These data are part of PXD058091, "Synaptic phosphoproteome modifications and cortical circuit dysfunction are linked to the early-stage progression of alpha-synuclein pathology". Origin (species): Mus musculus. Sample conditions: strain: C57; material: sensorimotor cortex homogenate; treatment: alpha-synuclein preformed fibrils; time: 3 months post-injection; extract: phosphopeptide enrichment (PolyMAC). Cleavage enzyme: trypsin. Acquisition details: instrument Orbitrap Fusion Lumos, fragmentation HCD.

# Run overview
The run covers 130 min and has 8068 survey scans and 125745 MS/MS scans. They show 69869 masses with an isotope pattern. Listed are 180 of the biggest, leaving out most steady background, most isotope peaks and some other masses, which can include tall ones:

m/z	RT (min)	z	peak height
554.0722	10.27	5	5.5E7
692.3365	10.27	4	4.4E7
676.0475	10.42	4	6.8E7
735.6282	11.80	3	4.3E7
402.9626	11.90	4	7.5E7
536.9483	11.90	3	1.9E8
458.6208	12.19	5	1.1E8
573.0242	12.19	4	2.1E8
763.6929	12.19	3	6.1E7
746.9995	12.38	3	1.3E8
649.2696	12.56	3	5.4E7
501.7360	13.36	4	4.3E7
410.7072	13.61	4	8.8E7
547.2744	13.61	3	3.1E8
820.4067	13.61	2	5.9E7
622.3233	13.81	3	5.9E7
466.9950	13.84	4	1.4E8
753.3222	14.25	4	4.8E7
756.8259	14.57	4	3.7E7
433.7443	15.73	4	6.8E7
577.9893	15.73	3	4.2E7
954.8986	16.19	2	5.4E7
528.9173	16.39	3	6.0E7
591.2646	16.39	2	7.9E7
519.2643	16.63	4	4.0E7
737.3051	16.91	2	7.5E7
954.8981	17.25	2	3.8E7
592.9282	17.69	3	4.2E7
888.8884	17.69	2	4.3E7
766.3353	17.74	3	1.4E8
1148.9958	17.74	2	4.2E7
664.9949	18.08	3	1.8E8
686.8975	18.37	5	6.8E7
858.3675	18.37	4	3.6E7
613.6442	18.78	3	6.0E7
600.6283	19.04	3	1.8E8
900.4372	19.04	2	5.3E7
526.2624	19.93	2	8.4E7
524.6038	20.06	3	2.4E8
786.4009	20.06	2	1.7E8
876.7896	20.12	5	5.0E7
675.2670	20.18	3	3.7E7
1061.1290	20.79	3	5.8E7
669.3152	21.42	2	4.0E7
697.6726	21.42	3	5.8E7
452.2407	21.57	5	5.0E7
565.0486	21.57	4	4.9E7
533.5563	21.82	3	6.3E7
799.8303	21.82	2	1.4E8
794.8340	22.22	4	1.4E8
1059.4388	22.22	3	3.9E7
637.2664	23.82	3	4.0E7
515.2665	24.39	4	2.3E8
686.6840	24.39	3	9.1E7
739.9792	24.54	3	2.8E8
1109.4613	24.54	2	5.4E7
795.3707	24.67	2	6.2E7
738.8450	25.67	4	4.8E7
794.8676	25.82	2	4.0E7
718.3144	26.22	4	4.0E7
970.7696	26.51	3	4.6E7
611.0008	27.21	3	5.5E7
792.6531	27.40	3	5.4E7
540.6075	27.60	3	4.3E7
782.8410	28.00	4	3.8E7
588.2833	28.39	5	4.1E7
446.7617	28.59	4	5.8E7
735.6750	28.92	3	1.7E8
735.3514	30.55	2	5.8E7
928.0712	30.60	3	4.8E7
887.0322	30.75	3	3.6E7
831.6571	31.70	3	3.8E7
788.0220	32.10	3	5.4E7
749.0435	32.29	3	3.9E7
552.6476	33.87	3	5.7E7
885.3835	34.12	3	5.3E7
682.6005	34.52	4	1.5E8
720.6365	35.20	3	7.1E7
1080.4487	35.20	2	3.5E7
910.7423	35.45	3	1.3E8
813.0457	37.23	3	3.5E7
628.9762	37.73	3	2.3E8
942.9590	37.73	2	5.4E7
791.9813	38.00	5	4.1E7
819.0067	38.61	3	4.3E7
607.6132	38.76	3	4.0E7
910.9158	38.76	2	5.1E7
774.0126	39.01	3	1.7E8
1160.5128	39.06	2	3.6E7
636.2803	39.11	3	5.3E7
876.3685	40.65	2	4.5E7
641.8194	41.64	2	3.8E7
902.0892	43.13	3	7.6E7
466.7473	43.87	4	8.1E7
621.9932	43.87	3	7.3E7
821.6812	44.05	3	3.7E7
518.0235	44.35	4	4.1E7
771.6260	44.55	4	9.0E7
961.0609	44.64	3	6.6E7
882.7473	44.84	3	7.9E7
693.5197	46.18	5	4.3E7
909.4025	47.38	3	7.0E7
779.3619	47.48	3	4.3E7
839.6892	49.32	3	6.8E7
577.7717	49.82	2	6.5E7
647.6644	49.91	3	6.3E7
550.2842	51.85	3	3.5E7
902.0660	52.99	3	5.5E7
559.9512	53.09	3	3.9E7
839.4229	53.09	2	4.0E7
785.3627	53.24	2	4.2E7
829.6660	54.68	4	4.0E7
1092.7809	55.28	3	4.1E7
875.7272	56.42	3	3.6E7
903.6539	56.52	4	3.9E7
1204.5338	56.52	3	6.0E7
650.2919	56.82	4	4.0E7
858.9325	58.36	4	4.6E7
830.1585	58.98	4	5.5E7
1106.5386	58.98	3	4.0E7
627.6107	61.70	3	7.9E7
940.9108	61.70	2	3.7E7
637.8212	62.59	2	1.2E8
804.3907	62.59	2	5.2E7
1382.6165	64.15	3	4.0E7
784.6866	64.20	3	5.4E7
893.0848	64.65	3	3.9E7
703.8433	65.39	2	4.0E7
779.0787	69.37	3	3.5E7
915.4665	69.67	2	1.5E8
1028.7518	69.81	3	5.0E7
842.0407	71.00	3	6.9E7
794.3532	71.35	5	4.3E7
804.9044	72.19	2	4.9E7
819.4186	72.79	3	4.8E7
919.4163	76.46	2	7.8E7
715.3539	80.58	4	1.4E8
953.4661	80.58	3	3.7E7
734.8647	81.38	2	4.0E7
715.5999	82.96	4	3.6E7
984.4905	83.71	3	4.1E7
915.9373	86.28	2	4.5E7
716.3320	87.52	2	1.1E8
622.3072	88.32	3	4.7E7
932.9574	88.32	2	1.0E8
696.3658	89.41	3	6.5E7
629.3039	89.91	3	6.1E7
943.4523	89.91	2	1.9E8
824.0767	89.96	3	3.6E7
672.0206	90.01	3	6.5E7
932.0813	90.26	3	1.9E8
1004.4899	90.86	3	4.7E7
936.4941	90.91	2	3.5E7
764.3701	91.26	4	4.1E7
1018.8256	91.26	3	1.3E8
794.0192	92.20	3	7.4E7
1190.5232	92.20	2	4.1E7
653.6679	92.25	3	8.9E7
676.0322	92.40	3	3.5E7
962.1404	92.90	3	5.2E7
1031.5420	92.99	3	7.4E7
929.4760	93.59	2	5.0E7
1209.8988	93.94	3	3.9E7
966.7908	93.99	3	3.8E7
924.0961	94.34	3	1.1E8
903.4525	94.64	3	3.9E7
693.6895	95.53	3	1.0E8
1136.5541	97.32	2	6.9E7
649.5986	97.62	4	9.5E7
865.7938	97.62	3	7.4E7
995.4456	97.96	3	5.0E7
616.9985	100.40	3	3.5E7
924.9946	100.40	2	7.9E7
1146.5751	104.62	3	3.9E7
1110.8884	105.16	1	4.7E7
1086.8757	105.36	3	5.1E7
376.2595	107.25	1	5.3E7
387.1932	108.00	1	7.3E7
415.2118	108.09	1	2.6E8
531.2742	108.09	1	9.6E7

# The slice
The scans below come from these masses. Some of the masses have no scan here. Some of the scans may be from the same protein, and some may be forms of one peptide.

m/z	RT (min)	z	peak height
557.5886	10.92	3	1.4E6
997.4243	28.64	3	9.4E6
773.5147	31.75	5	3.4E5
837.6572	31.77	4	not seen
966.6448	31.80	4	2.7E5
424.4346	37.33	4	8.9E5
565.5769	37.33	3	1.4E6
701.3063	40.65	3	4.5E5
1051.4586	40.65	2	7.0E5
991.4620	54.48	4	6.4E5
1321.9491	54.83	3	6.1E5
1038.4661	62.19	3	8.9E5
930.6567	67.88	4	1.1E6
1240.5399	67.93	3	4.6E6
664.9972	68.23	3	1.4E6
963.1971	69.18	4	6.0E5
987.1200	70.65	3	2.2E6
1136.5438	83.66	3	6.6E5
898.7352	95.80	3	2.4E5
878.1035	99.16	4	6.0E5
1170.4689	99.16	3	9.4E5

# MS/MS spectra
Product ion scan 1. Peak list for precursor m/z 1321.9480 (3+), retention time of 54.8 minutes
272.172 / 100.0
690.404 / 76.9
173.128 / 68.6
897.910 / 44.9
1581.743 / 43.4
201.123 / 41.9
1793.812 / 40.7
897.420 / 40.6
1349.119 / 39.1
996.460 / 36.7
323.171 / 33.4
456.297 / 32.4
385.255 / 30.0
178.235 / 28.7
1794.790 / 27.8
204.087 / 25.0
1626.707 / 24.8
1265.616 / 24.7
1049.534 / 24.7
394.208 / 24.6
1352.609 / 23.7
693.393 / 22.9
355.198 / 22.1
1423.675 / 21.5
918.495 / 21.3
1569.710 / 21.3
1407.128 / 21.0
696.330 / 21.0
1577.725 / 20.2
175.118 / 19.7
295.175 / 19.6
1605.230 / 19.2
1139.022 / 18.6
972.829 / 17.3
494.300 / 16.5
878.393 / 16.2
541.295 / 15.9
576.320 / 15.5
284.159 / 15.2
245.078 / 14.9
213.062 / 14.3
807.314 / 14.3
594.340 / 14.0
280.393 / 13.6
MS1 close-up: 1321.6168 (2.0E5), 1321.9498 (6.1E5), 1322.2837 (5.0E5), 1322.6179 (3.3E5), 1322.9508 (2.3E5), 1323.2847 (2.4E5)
Possible identities: {"TVVGPSVAPGNTAPS(ph)PSSPTSPTPDGTASSEMNNPHAIPR picked at isotope +1": "45%", "TVVGPSVAPGNTAPSPSS(ph)PTSPTPDGTASSEMNNPHAIPR picked at isotope +1": "25%", "TVVGPSVAPGNT(ph)APSPSSPTSPTPDGTASSEMNNPHAIPR picked at isotope +1": "10%", "TVVGPSVAPGNTAPSPS(ph)SPTSPTPDGTASSEMNNPHAIPR picked at isotope +1": "5%"}
Localization is not certain.
Source protein: Protein numb homolog (Numb, Q9QZS3)
Peak labels (first sequence): 173.128 [a2]; 175.118 [y1]; 201.123 [b2]; 272.172 [y2]; 284.159 [int PSV]; 355.198 [int PSVA]; 385.255 [y3]; 394.208 [y7-NH3²⁺]; 456.297 [y4]; 541.295 [b6]; 576.320 [y5-NH3]; 690.404 [y6]; 693.393 [b8-H2O]; 897.420 [y17²⁺]; 918.495 [y8]; 996.460 [y19²⁺]; 1049.534 [y9]; 1139.022 [y22²⁺]; 1265.616 [y11]; 1423.675 [y13]; 1577.725 [y32-H3PO4²⁺]; 1581.743 [y15]; 1626.707 [y32²⁺]; 1793.812 [y17]; 1794.790 [y36-H2O²⁺]

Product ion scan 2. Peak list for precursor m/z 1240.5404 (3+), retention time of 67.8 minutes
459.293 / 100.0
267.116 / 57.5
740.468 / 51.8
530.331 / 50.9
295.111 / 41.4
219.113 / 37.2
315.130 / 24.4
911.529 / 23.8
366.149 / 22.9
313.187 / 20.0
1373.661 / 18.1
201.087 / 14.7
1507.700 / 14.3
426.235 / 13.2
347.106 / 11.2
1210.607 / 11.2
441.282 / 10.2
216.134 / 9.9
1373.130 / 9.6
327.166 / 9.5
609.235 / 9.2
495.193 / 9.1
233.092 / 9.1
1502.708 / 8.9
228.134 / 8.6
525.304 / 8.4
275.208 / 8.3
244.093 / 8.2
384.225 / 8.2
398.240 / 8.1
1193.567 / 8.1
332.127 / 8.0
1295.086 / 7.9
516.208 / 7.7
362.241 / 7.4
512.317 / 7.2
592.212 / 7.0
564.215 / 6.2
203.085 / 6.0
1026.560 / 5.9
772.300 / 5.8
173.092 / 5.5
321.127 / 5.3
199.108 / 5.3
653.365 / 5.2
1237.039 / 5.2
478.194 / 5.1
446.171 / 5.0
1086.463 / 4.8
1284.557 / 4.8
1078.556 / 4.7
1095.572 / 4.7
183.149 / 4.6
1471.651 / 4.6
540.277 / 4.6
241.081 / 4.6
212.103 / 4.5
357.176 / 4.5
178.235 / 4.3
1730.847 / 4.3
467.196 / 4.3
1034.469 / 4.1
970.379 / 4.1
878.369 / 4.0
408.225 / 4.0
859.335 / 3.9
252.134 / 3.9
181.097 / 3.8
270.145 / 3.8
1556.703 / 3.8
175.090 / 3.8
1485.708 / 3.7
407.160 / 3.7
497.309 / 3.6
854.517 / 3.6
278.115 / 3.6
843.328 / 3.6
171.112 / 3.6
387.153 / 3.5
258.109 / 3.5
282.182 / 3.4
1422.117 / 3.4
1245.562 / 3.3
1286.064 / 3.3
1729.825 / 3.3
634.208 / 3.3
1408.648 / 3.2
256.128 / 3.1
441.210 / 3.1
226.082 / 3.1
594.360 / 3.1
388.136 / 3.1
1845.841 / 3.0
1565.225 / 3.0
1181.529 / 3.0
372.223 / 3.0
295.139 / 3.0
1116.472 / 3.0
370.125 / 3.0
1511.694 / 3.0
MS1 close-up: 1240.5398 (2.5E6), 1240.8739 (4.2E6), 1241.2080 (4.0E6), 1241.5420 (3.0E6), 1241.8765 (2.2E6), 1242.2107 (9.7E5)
Possible identities: {"YMAENPTAGVVQEEEEDNLEYDS(ph)DGNPIAPSKK": "99%"}
Source protein: ATP-dependent RNA helicase DDX42 (Ddx42, Q810A7)
Peak labels: 171.112 [int PT-CO]; 173.092 [int TA]; 175.090 [int MA-CO]; 181.097 [int PT-H2O]; 199.108 [int PT]; 201.087 [int AE]; 203.085 [int MA]; 212.103 [int NP]; 216.134 [int SK]; 226.082 [int EN-H2O]; 228.134 [int VQ]; 244.093 [int EN]; 252.134 [int PTA-H2O]; 256.128 [int APS]; 258.109 [int QE]; 267.116 [a2]; 270.145 [int PTA]; 275.208 [y2]; 282.182 [int PIA]; 295.111 [b2]; 313.187 [int PSK]; 315.130 [int AEN]; 327.166 [int PTAG]; 332.127 [int MAE]; 357.176 [int VQE]; 362.241 [y3]; 366.149 [b3]; 370.125 [int EEE-H2O]; 384.225 [int GVVQ]; 387.153 [int QEE]; 388.136 [int EEE]; 426.235 [int PTAGV]; 441.282 [y4-H2O]; 446.171 [int MAEN]; 459.293 [y4]; 467.196 [a4]; 495.193 [b4]; 512.317 [y5-H2O]; 525.304 [int PTAGVV]; 530.331 [y5]; 592.212 [b5-NH3]; 594.360 [int PIAPSK]; 609.235 [b5]; 740.468 [y7]; 854.517 [y8]; 878.369 [b8]; 911.529 [y9]; 1026.560 [y10]; 1034.469 [b10]; 1095.572 [y11-H3PO4]; 1193.567 [y11]; 1210.607 [y12-H3PO4]; 1373.661 [y13-H3PO4]; 1471.651 [y13]; 1502.708 [y14-H3PO4]

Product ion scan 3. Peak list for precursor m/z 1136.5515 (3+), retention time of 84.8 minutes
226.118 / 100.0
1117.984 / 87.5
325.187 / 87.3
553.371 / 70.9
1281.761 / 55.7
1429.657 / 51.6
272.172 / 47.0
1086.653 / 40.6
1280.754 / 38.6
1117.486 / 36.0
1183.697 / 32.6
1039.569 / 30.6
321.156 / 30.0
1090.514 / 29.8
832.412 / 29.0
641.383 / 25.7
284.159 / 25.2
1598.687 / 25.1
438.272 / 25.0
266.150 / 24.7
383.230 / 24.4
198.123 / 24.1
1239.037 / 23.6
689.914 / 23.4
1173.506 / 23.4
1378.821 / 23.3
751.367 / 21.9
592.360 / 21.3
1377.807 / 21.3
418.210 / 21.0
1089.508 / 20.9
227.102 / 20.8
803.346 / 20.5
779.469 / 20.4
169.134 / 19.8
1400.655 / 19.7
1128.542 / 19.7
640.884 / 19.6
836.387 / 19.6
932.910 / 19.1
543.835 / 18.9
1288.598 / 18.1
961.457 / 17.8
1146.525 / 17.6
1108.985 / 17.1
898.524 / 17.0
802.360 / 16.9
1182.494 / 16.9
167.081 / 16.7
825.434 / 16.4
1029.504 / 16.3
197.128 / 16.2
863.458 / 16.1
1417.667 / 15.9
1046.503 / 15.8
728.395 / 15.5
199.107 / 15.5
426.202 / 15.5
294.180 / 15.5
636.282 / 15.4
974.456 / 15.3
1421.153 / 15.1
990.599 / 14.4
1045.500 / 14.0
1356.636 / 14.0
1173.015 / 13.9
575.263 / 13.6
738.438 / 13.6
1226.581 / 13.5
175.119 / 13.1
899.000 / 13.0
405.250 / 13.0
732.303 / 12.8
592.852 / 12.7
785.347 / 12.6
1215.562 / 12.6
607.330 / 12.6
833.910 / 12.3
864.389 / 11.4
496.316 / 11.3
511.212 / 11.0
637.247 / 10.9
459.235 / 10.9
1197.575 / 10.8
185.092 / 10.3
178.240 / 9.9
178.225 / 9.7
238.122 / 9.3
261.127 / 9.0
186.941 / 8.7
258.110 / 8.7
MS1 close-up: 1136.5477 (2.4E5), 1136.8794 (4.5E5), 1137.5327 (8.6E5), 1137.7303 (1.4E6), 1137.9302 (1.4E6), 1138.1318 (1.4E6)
Possible identities: {"YSVHSIDTAATSTT(ph)PPGS(ph)PPPPPPLPEPPVLK": "50%", "YSVHSIDTAATS(ph)TTPPGS(ph)PPPPPPLPEPPVLK": "10%", "YSVHSIDTAATST(ph)TPPGS(ph)PPPPPPLPEPPVLK": "10%", "YSVHSIDTAATS(ph)TT(ph)PPGSPPPPPPLPEPPVLK": "5%"}
Localization is not certain.
Source protein: Death-inducer obliterator 1 (Dido1, Q8C9B9), if the peptide is right
Peak labels (first sequence): 294.180 [int PPV]; 405.250 [int PPPL]; 438.272 [y8-NH3²⁺]; 543.835 [y10²⁺]; 553.371 [y5]; 592.360 [y11²⁺]; 640.884 [y12²⁺]; 641.383 [y12²⁺+i]; 779.469 [y7]; 802.360 [b7]; 974.456 [b9]; 1045.500 [b10]; 1046.503 [b10+i]; 1086.653 [y10]; 1128.542 [b11-H2O]; 1146.525 [b11]; 1183.697 [y11]; 1215.562 [b12-H2O]; 1280.754 [y12]; 1281.761 [y12+i]; 1377.807 [y13]; 1378.821 [y13+i]; 1417.667 [y27²⁺]

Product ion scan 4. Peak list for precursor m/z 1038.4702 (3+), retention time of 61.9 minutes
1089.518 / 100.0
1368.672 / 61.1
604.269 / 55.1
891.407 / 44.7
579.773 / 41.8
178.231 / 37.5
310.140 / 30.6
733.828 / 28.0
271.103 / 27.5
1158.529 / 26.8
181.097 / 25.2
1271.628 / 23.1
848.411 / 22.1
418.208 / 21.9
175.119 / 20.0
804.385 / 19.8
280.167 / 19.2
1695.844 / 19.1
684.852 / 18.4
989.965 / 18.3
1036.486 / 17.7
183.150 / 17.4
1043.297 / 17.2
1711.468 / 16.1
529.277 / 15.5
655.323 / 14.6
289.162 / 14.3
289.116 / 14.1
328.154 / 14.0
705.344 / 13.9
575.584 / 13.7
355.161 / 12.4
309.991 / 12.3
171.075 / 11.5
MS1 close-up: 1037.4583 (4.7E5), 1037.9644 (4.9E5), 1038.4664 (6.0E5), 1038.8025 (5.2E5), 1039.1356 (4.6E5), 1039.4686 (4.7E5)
Possible identities: {"SNSVDTGPSSSLSTPTEPLS(ph)PTSSLGEERN": "90%"}
Source protein: Glycogen [starch] synthase, muscle (Gys1, Q9Z1E4)
Peak labels: 271.103 [b3-H2O]; 289.116 [b3]; 289.162 [y2]; 418.208 [y3]; 579.773 [y11-H3PO4²⁺]; 604.269 [b6]; 684.852 [y13-H3PO4²⁺]; 733.828 [y13²⁺]; 804.385 [y7]; 848.411 [y16-H3PO4²⁺]; 891.407 [y8]; 1089.518 [y10]; 1158.529 [y11-H3PO4]; 1271.628 [y12-H3PO4]; 1368.672 [y13-H3PO4]; 1695.844 [y16-H3PO4]

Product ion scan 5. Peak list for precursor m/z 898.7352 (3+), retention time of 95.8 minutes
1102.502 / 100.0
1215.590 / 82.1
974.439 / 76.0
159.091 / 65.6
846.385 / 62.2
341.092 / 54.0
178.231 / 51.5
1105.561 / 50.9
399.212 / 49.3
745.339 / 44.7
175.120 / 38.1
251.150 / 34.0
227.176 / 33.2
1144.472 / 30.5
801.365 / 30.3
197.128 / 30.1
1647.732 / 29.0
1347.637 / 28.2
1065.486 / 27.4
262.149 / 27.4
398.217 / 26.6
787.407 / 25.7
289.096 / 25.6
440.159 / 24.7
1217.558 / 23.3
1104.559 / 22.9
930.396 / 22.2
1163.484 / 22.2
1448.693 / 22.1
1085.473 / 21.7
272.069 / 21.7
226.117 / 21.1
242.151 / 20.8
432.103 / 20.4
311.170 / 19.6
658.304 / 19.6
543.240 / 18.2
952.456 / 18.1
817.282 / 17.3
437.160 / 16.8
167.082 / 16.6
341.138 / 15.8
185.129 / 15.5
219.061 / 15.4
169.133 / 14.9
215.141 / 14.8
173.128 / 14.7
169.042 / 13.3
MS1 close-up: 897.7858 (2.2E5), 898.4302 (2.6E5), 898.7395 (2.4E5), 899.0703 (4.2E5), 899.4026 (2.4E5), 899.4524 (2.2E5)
Possible identities: {"QC(cam)C(cam)VGTELVDWMIQQTSC(cam)VHSR": "99%"}
Source protein: Rap guanine nucleotide exchange factor 4 (Rapgef4, Q9EQZ6)
Peak labels: 159.091 [immonium W]; 175.120 [y1]; 242.151 [int IQ]; 262.149 [y2]; 272.069 [b2-NH3]; 289.096 [b2]; 399.212 [y3]; 432.103 [b3-NH3]; 543.240 [y9-NH3²⁺]; 658.304 [y5]; 745.339 [y6]; 817.282 [b7-H2O]; 846.385 [y7]; 974.439 [y8]; 1065.486 [y18-NH3²⁺]; 1085.473 [y9-NH3]; 1102.502 [y9]; 1144.472 [b10-H2O]; 1215.590 [y10]; 1647.732 [y13]

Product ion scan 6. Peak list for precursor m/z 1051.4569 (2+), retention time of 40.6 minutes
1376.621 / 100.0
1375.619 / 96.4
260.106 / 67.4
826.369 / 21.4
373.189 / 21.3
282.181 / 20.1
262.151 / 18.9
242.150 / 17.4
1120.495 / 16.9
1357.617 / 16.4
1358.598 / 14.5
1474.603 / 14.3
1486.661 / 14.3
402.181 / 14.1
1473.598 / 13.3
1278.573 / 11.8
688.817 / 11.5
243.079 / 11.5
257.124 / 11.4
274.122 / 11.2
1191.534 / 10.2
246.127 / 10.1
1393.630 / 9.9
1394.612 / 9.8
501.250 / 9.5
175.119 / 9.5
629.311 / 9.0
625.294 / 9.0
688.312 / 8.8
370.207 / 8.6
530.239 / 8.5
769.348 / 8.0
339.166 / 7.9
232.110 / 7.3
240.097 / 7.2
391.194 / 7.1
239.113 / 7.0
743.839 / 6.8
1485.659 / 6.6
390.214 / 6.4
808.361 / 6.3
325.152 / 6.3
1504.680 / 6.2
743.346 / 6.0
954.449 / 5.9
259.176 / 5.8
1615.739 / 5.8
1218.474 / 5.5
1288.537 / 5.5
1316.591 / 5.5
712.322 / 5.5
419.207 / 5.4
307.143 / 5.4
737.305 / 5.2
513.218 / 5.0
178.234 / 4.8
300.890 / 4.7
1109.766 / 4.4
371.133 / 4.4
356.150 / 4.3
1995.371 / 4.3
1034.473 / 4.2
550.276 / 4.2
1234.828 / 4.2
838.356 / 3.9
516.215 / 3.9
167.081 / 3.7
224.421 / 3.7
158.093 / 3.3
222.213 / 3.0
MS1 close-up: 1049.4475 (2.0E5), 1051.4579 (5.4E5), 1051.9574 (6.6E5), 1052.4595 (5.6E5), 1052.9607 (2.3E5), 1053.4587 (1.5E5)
Possible identities: {"VC(cam)LQQPSAS(ph)PQGGSSFESR": "99%"}
Source protein: Ribosomal protein S6 kinase delta-1 (Rps6kc1, Q8BLK9)
Peak labels: 158.093 [y1-NH3]; 175.119 [y1]; 232.110 [a2]; 242.150 [int LQ]; 246.127 [int C(cam)L-CO]; 257.124 [int QQ]; 260.106 [b2]; 262.151 [y2]; 274.122 [int C(cam)L]; 370.207 [int LQQ]; 373.189 [b3]; 391.194 [y3]; 402.181 [int C(cam)LQ]; 501.250 [b4]; 530.239 [int C(cam)LQQ]; 625.294 [y5]; 629.311 [b5]; 688.312 [y14-H3PO4²⁺]; 688.817 [y14-H3PO4²⁺+i]; 712.322 [y6]; 737.305 [y14²⁺]; 769.348 [y7]; 808.361 [y8-H2O]; 826.369 [y8]; 1120.495 [y11-H3PO4]; 1191.534 [y12-H3PO4]; 1218.474 [y11]; 1278.573 [y13-H3PO4]; 1375.619 [y14-H3PO4]; 1376.621 [y14-H3PO4+i]; 1473.598 [y14]; 1474.603 [y14+i]

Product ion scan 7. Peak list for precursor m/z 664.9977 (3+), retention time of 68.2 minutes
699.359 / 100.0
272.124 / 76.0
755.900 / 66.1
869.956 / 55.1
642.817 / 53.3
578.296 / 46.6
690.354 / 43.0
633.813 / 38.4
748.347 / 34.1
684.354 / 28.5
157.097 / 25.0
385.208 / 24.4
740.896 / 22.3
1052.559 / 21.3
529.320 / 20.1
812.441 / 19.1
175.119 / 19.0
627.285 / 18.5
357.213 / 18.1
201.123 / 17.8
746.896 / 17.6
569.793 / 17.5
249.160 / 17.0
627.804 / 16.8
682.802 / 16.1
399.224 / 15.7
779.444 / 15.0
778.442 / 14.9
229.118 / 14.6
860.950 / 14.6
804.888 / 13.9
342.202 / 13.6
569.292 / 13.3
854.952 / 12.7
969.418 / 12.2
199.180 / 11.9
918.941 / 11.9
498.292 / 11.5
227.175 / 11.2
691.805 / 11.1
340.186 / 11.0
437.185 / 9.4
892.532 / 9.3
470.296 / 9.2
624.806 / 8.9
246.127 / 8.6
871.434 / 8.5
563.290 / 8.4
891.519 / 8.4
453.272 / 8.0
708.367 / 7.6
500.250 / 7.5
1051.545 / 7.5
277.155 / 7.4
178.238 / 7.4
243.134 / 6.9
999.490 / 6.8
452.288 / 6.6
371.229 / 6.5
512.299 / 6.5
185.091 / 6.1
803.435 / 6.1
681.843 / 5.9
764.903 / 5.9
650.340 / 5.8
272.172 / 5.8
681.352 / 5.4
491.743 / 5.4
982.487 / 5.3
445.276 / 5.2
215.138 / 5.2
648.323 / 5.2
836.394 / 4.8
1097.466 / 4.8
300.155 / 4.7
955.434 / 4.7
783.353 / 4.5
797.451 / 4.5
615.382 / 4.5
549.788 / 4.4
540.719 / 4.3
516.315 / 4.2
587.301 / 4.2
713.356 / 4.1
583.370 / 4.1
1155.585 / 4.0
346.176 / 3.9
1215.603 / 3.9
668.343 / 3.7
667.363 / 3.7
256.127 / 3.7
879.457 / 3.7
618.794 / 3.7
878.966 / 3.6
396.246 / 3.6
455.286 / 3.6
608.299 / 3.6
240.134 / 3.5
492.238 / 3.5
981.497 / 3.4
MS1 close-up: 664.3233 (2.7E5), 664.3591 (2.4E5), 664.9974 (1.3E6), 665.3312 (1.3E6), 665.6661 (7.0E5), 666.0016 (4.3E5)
Possible identities: {"GVDLLLEGVQGESS(ph)PTRR": "80%", "GVDLLLEGVQGES(ph)SPTRR": "20%"}
Localization is not certain.
Source protein: Ribosomal protein S6 kinase delta-1 (Rps6kc1, Q8BLK9)
Peak labels (first sequence): 157.097 [b2]; 175.119 [y1]; 199.180 [int LL-CO]; 201.123 [int DL-CO]; 215.138 [int LE-CO]; 227.175 [int LL]; 229.118 [int DL]; 243.134 [int LE]; 272.124 [b3]; 300.155 [int LEG]; 342.202 [int DLL]; 357.213 [a4]; 385.208 [b4]; 399.224 [int LEGV]; 455.286 [int DLLL]; 470.296 [a5]; 498.292 [b5]; 500.250 [y9-H3PO4²⁺]; 529.320 [y4]; 549.788 [y10-H3PO4²⁺]; 578.296 [y11-H3PO4²⁺]; 627.285 [y11²⁺]; 642.817 [y12-H3PO4²⁺]; 682.802 [y12-H2O²⁺]; 691.805 [y12²⁺]; 699.359 [y13-H3PO4²⁺]; 748.347 [y13²⁺]; 755.900 [y14-H3PO4²⁺]; 783.353 [y6]; 804.888 [y14²⁺]; 812.441 [y15-H3PO4²⁺]; 860.950 [b17-H3PO4²⁺]; 869.956 [y16-H3PO4²⁺]; 871.434 [y8-H3PO4]; 918.941 [y16²⁺]; 969.418 [y8]; 999.490 [y9-H3PO4]; 1097.466 [y9]; 1155.585 [y11-H3PO4]
Probably mixed in: LYC(cam)IYVAIGQK/2 at m/z 664.36, with 277.155 [b2]; 437.185 [b3]; 445.276 [y4]; 516.315 [y5]; 615.382 [y6]; 778.442 [y7]

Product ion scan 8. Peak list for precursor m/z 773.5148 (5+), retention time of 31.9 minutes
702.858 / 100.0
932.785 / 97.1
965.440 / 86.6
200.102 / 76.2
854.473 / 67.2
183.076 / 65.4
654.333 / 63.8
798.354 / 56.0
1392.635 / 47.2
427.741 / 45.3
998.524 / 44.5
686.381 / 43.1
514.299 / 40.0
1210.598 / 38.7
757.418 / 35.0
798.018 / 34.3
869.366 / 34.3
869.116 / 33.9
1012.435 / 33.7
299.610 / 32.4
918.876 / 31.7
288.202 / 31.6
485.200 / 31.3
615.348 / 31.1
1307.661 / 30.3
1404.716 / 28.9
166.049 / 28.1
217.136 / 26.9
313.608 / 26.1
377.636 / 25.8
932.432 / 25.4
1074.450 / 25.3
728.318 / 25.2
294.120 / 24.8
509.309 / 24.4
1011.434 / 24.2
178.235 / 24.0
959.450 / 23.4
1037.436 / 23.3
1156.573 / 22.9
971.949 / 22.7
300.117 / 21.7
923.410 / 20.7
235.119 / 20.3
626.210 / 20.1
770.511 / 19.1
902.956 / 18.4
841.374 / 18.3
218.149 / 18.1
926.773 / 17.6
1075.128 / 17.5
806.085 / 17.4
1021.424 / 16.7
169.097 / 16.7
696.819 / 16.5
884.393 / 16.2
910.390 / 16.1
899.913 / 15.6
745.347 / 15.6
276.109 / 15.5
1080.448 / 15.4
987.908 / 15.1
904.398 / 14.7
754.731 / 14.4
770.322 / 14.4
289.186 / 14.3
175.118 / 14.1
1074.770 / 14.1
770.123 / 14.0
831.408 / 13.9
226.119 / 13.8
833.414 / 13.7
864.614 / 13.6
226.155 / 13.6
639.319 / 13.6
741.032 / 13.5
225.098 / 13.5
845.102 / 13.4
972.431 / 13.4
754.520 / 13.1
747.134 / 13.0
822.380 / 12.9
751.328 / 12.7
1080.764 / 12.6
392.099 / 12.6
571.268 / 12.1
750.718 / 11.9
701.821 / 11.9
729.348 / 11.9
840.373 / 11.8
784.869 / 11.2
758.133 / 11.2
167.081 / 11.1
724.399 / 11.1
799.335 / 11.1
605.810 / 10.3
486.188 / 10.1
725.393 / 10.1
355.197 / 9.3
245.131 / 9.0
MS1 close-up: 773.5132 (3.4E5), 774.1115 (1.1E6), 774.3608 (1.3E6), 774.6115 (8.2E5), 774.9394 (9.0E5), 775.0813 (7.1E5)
Possible identities: {"HSS(ph)PHQSEDEEEPRDGPLGEDSERYDEEEEAAK": "85%"}
Source protein: Glycogen [starch] synthase, muscle (Gys1, Q9Z1E4)
Peak labels: 218.149 [y2]; 225.098 [b2]; 289.186 [y3]; 294.120 [b3-H3PO4]; 313.608 [b5²⁺]; 377.636 [b6²⁺]; 392.099 [b3]; 626.210 [b5]; 728.318 [y12²⁺]; 770.123 [p-NH3⁵⁺]; 770.322 [p-NH3⁵⁺+i]; 798.018 [y21³⁺]; 798.354 [y21³⁺+i]; 1012.435 [y18²⁺]; 1037.436 [y27³⁺]

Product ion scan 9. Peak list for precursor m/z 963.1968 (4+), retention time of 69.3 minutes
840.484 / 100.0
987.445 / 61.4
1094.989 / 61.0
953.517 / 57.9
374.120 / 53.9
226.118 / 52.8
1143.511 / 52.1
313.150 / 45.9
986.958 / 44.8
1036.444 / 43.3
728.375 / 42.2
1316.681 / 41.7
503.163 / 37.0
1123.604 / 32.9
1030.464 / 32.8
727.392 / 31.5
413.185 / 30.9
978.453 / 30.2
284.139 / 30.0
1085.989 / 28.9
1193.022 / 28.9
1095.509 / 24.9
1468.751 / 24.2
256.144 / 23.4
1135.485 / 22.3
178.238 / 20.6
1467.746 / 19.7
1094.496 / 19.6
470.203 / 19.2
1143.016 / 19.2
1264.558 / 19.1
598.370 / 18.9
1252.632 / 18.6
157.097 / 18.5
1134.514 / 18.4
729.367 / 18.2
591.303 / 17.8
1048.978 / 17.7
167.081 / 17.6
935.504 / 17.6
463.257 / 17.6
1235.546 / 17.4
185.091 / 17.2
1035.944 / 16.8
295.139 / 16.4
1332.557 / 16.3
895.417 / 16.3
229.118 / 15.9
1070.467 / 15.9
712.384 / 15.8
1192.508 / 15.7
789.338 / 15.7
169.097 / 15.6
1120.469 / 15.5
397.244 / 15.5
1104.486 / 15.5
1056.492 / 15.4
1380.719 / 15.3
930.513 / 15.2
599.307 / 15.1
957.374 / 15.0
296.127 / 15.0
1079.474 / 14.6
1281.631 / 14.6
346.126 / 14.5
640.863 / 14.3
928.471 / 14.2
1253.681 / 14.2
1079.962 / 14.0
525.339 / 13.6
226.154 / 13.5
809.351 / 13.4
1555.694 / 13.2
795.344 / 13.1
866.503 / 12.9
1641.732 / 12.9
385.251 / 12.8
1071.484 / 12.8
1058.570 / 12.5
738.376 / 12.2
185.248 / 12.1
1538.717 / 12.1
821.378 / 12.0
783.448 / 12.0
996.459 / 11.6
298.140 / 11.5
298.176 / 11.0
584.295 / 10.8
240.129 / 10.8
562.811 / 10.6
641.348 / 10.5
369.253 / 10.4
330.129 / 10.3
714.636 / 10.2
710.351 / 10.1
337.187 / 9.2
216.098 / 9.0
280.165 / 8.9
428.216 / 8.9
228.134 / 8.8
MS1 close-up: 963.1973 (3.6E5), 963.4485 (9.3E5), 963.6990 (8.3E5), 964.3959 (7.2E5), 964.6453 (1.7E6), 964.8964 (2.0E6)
Possible identities: {"KPSLVSDLPWEGASPQSPSFSGSEDSGS(ph)PKHQNTTK": "75%", "KPSLVSDLPWEGASPQSPSFSGSEDS(ph)GSPKHQNTTK": "20%"}
Localization is not certain.
Source protein: Beta-2-syntrophin (Sntb2, Q61235)
Peak labels (first sequence): 157.097 [b3²⁺]; 216.098 [int GAS]; 226.154 [b2]; 295.139 [int SPQ-H2O]; 298.176 [b6-NH3²⁺]; 313.150 [int SPQ]; 397.244 [int PSLV]; 413.185 [int PWE]; 463.257 [y4]; 470.203 [int PWEG]; 525.339 [b5]; 591.303 [y5]; 599.307 [int PSLVSD]; 710.351 [y6-H2O]; 727.392 [b7]; 728.375 [y6]; 789.338 [y14-H2O²⁺]; 821.378 [y16-H3PO4²⁺]; 840.484 [b8]; 935.504 [y8-H2O]; 953.517 [y8]; 986.958 [y19-H3PO4²⁺]; 1030.464 [y20-H3PO4²⁺]; 1035.944 [y19²⁺]; 1070.467 [y20-H2O²⁺]; 1079.474 [y20²⁺]; 1094.496 [y21-H3PO4²⁺]; 1123.604 [b10]; 1143.016 [y22-H3PO4²⁺]; 1235.546 [y23²⁺]; 1252.632 [b11]; 1264.558 [y11]; 1281.631 [y12-H3PO4]; 1380.719 [b13]; 1467.746 [b14]; 1468.751 [b14+i]; 1641.732 [y16-H3PO4]

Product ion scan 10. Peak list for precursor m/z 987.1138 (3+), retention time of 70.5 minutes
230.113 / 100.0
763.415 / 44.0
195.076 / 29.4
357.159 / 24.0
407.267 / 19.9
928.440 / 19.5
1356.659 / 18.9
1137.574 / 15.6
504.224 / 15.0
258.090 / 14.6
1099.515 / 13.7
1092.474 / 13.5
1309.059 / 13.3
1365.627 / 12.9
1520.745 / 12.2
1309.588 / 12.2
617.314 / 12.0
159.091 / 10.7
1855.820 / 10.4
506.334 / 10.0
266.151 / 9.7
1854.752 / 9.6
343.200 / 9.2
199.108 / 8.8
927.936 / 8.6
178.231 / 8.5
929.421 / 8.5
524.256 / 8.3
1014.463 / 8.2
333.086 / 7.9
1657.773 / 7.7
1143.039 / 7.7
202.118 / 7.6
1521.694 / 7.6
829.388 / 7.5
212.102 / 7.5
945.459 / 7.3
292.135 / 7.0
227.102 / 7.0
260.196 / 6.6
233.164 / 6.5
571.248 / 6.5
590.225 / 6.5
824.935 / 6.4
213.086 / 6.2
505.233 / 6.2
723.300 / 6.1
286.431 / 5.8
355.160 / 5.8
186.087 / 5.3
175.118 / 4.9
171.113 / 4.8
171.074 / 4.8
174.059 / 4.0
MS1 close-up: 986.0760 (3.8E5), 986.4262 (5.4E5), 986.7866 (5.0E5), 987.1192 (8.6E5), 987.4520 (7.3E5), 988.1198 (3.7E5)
Possible identities: {"TQLGDC(cam)SGIGDPTHYGYSTGQ(deam)PC(cam)VFIK": "75%"}
Source protein: Sodium/potassium-transporting ATPase subunit beta-2 (Atp1b2, P14231), if the peptide is right
Peak labels: 171.113 [int LG]; 199.108 [int PT]; 202.118 [a2]; 212.102 [b2-H2O]; 213.086 [b2-NH3]; 227.102 [int Q(deam)P]; 230.113 [b2]; 258.090 [int PC(cam)]; 260.196 [y2]; 333.086 [int GDC(cam)]; 343.200 [b3]; 357.159 [int PC(cam)V]; 407.267 [y3]; 506.334 [y4]; 617.314 [int PC(cam)VFI]; 763.415 [y6]; 829.388 [y14²⁺]; 928.440 [y16²⁺]; 1014.463 [y18²⁺]; 1099.515 [y20²⁺]; 1137.574 [y10]; 1143.039 [y21²⁺]; 1309.059 [y24²⁺]; 1365.627 [y25²⁺]; 1657.773 [y14]

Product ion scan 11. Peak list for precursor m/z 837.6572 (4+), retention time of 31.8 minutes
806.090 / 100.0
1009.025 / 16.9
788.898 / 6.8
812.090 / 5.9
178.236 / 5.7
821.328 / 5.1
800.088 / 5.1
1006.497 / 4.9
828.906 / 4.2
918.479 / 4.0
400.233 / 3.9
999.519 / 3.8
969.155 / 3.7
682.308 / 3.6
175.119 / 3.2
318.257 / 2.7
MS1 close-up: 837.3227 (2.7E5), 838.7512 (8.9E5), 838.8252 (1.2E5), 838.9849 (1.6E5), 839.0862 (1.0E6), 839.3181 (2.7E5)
Possible identities: no reliable match

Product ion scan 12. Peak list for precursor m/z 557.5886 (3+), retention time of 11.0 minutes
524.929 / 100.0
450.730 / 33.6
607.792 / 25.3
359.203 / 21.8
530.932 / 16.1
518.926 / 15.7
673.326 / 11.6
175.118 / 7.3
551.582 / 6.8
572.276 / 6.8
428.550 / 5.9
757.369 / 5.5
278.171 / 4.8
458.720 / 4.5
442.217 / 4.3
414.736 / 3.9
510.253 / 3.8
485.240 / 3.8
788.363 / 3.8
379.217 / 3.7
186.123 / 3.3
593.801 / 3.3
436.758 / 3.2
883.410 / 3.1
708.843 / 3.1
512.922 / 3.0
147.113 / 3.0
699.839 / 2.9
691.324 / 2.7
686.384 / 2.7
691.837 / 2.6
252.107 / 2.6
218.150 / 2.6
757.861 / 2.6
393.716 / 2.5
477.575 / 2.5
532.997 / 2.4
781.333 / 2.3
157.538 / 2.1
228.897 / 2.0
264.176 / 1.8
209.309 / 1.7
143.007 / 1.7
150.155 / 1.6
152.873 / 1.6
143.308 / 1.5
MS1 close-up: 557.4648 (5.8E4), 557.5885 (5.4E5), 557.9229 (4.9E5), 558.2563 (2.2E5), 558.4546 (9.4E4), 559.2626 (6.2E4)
Possible identities: {"RRLETEDTSGS(ph)PSR": "95%"}
Source protein: Lamin-B2 (Lmnb2, P21619)
Peak labels: 175.118 [y1]; 278.171 [b4²⁺]; 359.203 [y3]; 442.217 [b7-NH3²⁺]; 450.730 [b7²⁺]; 485.240 [y5-H3PO4]; 524.929 [p-H3PO4³⁺]; 551.582 [p-H2O³⁺]; 572.276 [y6-H3PO4]; 607.792 [b11-H3PO4²⁺]; 673.326 [y7-H3PO4]; 699.839 [b13-H3PO4²⁺]; 708.843 [y13-H3PO4²⁺]; 788.363 [y8-H3PO4]; 883.410 [b7-NH3]

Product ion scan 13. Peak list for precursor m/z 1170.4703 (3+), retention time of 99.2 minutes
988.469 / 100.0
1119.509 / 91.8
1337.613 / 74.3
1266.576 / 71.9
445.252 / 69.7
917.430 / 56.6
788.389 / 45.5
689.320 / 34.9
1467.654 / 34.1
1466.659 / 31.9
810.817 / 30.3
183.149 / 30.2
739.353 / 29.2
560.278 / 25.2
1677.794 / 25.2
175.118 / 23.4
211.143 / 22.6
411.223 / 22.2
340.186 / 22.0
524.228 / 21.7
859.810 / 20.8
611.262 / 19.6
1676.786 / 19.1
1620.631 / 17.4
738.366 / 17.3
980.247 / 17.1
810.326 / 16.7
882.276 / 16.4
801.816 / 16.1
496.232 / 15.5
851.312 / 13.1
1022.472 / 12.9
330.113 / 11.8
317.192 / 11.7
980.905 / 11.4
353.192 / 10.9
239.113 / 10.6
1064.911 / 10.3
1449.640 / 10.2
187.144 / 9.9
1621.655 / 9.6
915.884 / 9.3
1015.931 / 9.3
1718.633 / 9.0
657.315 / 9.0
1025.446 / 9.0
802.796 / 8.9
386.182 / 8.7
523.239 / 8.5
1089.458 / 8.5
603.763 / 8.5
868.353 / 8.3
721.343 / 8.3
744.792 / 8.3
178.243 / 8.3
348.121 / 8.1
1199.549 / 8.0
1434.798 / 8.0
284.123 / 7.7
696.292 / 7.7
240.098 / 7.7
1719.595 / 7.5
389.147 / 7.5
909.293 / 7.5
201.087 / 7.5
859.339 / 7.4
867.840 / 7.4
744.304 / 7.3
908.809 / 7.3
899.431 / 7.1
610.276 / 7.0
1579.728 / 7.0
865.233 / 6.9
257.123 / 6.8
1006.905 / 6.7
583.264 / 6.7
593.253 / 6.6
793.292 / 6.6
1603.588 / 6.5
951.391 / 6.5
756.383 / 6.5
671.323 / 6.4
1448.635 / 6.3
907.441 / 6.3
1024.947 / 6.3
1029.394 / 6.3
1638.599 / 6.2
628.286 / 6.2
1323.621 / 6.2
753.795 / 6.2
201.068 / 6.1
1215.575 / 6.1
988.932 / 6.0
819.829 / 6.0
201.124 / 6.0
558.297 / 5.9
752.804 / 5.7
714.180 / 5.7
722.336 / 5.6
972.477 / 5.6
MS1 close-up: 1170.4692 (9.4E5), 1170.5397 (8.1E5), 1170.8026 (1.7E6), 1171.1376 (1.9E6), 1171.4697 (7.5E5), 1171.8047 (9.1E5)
Possible identities: {"QQFHSKPADS(ph)DS(ph)DDDPLEAFMAEVEDQAAR": "99%"}
Source protein: ATP-dependent RNA helicase DDX42 (Ddx42, Q810A7)
Peak labels: 175.118 [y1]; 183.149 [int PL-CO]; 201.087 [int EA]; 211.143 [int PL]; 239.113 [b2-H2O]; 240.098 [b2-NH3]; 257.123 [b2]; 284.123 [int PAD]; 317.192 [y3]; 340.186 [int PLE]; 353.192 [int HSK]; 386.182 [b3-H2O]; 411.223 [int PLEA]; 445.252 [y4]; 523.239 [b4-H2O]; 524.228 [b4-NH3]; 560.278 [y5]; 610.276 [b5-H2O]; 611.262 [b5-NH3]; 628.286 [b5]; 689.320 [y6]; 738.366 [b6-H2O]; 739.353 [b6-NH3]; 756.383 [b6]; 788.389 [y7]; 907.441 [b8-NH3]; 917.430 [y8]; 988.469 [y9]; 1022.472 [b9-NH3]; 1119.509 [y10]; 1266.576 [y11]; 1337.613 [y12]; 1448.635 [y13-H2O]; 1449.640 [y13-NH3]; 1466.659 [y13]; 1467.654 [y13+i]; 1579.728 [y14]; 1676.786 [y15]; 1677.794 [y15+i]

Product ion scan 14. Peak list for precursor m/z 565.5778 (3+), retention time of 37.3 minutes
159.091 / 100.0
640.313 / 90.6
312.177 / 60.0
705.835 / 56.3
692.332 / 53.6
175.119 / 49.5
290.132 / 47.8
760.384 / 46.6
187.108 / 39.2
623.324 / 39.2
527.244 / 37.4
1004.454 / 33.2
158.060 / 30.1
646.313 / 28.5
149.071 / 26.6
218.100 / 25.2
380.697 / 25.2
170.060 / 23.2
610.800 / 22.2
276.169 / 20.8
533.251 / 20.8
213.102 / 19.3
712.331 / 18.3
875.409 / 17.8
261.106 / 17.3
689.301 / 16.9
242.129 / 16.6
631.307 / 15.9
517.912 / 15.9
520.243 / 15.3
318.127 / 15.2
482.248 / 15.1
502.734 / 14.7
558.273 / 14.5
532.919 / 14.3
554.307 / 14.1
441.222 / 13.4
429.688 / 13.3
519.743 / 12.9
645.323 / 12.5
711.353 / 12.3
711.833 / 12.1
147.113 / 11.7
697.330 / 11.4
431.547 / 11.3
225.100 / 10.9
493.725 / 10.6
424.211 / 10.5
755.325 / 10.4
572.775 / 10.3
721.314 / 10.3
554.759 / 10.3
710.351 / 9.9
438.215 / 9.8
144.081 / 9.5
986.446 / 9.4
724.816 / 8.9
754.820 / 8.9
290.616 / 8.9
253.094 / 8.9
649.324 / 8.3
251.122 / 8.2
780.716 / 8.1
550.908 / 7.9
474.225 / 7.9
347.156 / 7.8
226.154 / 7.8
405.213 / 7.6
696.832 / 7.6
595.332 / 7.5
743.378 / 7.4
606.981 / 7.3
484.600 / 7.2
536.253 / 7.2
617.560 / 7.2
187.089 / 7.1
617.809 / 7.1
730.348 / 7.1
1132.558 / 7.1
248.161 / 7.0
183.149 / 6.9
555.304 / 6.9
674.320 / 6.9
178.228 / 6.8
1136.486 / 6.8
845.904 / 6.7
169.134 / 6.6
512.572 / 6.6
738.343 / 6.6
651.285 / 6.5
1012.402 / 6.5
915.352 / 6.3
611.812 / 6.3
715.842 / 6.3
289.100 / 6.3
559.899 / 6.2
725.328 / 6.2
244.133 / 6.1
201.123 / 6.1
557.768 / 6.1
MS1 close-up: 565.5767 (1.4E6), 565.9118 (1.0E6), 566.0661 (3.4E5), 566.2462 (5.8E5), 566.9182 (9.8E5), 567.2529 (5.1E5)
Possible identities: {"WMFKEDHS(ph)LEHR": "99%"}
Source protein: Gamma-aminobutyric acid receptor-associated protein-like 2 (Gabarapl2, P60521)
Peak labels: 159.091 [immonium W]; 175.119 [y1]; 225.100 [int DH-CO]; 253.094 [int DH]; 276.169 [int FK]; 290.132 [a2]; 312.177 [y2]; 318.127 [b2]; 380.697 [y6-H3PO4²⁺]; 405.213 [int FKE]; 429.688 [y6²⁺]; 438.215 [y7-H3PO4²⁺]; 441.222 [y3]; 502.734 [y8-H3PO4²⁺]; 520.243 [int FKED]; 532.919 [p-H3PO4³⁺]; 533.251 [p-H3PO4³⁺+i]; 536.253 [int MFKE]; 554.307 [y4]; 559.899 [p-NH3³⁺]; 623.324 [y5-H3PO4]; 640.313 [y10-H3PO4²⁺]; 689.301 [y10²⁺]; 705.835 [y11-H3PO4²⁺]; 721.314 [y5]; 754.820 [y11²⁺]; 755.325 [y11²⁺+i]; 760.384 [y6-H3PO4]; 875.409 [y7-H3PO4]; 1004.454 [y8-H3PO4]; 1132.558 [y9-H3PO4]

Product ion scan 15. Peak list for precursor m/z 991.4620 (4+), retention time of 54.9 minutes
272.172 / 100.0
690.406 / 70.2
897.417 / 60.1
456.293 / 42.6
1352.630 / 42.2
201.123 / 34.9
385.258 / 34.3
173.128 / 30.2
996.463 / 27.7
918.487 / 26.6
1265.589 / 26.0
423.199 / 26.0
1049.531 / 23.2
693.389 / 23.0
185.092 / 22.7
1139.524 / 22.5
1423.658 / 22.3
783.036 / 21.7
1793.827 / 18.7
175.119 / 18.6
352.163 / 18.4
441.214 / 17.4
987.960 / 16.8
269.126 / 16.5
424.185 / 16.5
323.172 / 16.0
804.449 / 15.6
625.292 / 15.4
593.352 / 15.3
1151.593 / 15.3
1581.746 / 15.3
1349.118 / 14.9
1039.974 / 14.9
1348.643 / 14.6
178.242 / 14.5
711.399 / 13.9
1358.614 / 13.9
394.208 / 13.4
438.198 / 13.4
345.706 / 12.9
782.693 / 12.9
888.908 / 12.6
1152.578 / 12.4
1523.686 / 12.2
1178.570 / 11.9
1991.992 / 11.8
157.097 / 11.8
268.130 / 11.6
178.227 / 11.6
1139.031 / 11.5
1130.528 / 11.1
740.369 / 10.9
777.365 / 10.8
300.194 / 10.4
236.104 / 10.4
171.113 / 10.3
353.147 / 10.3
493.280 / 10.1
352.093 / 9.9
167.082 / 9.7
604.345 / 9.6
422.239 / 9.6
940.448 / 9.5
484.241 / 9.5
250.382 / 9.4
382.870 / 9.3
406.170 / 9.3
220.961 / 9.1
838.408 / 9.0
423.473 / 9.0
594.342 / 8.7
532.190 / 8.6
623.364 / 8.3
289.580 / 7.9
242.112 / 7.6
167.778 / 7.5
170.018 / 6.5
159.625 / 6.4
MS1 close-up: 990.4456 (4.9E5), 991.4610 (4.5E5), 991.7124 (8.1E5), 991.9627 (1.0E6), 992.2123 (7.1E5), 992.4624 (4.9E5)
Possible identities: {"TVVGPSVAPGNTAPS(ph)PSSPTSPTPDGTASSEMNNPHAIPR": "45%", "TVVGPSVAPGNTAPSPSS(ph)PTSPTPDGTASSEMNNPHAIPR": "35%", "TVVGPSVAPGNTAPSPS(ph)SPTSPTPDGTASSEMNNPHAIPR": "10%"}
Localization is not certain.
Source protein: Protein numb homolog (Numb, Q9QZS3)
Peak labels (first sequence): 157.097 [int VG]; 167.082 [int PS-H2O]; 171.113 [int VA]; 173.128 [a2]; 175.119 [y1]; 185.092 [int PS]; 201.123 [b2]; 242.112 [int GPS]; 269.126 [int PGN]; 272.172 [y2]; 300.194 [b3]; 345.706 [y6²⁺]; 352.093 [int S(ph)PS]; 385.258 [y3]; 394.208 [y7-NH3²⁺]; 456.293 [y4]; 484.241 [int PTSPT]; 593.352 [y5]; 690.406 [y6]; 693.389 [b8-H2O]; 711.399 [b8]; 804.449 [y7]; 888.908 [y17-NH3²⁺]; 897.417 [y17²⁺]; 918.487 [y8]; 987.960 [y19-NH3²⁺]; 996.463 [y19²⁺]; 1039.974 [y20²⁺]; 1049.531 [y9]; 1130.528 [y22-NH3²⁺]; 1139.031 [y22²⁺]; 1139.524 [y22²⁺+i]; 1151.593 [b13]; 1178.570 [y10]; 1265.589 [y11]; 1352.630 [y12]; 1423.658 [y13]; 1581.746 [y15]; 1793.827 [y17]

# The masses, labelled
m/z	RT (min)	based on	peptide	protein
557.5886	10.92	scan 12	RRLETEDTSGS(ph)PSR	Lmnb2
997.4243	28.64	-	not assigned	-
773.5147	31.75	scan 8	HSS(ph)PHQSEDEEEPRDGPLGEDSERYDEEEEAAK	Gys1
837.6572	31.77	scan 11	not assigned	-
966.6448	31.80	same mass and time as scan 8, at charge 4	HSS(ph)PHQSEDEEEPRDGPLGEDSERYDEEEEAAK	Gys1
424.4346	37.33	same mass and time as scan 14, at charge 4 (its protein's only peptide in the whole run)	WMFKEDHS(ph)LEHR	Gabarapl2 (rests on one peptide)
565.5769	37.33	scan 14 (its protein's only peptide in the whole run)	WMFKEDHS(ph)LEHR	Gabarapl2 (rests on one peptide)
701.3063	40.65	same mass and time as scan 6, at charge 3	VC(cam)LQQPSAS(ph)PQGGSSFESR	Rps6kc1
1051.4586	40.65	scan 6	VC(cam)LQQPSAS(ph)PQGGSSFESR	Rps6kc1
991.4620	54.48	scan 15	TVVGPSVAPGNTAPS(ph)PSSPTSPTPDGTASSEMNNPHAIPR (site uncertain)	Numb
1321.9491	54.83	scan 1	TVVGPSVAPGNTAPS(ph)PSSPTSPTPDGTASSEMNNPHAIPR picked at isotope +1 (site uncertain)	Numb
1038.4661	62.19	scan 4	SNSVDTGPSSSLSTPTEPLS(ph)PTSSLGEERN	Gys1
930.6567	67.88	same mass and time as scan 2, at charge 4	YMAENPTAGVVQEEEEDNLEYDS(ph)DGNPIAPSKK	Ddx42
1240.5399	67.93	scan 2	YMAENPTAGVVQEEEEDNLEYDS(ph)DGNPIAPSKK	Ddx42
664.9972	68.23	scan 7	GVDLLLEGVQGESS(ph)PTRR (site uncertain)	Rps6kc1
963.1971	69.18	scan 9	KPSLVSDLPWEGASPQSPSFSGSEDSGS(ph)PKHQNTTK (site uncertain)	Sntb2
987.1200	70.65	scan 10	TQLGDC(cam)SGIGDPTHYGYSTGQ(deam)PC(cam)VFIK (uncertain)	Atp1b2, if the peptide is right
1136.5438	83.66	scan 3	YSVHSIDTAATSTT(ph)PPGS(ph)PPPPPPLPEPPVLK (uncertain)	Dido1, if the peptide is right
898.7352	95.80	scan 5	QC(cam)C(cam)VGTELVDWMIQQTSC(cam)VHSR	Rapgef4
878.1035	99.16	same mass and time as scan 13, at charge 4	QQFHSKPADS(ph)DS(ph)DDDPLEAFMAEVEDQAAR	Ddx42
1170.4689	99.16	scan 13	QQFHSKPADS(ph)DS(ph)DDDPLEAFMAEVEDQAAR	Ddx42

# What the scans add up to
- Scans 2 and 13: 2 peptides of ATP-dependent RNA helicase DDX42 (Ddx42, Q810A7). These scans cover residues 100-129 and 163-195 of its 929 residues.
- Scans 4 and 8: 2 peptides of Glycogen [starch] synthase, muscle (Gys1, Q9Z1E4). These scans cover residues 651-683 and 709-738 of its 738 residues.
- Scans 6 and 7: 2 peptides of Ribosomal protein S6 kinase delta-1 (Rps6kc1, Q8BLK9). These scans cover residues 268-285 and 440-458 of its 1056 residues.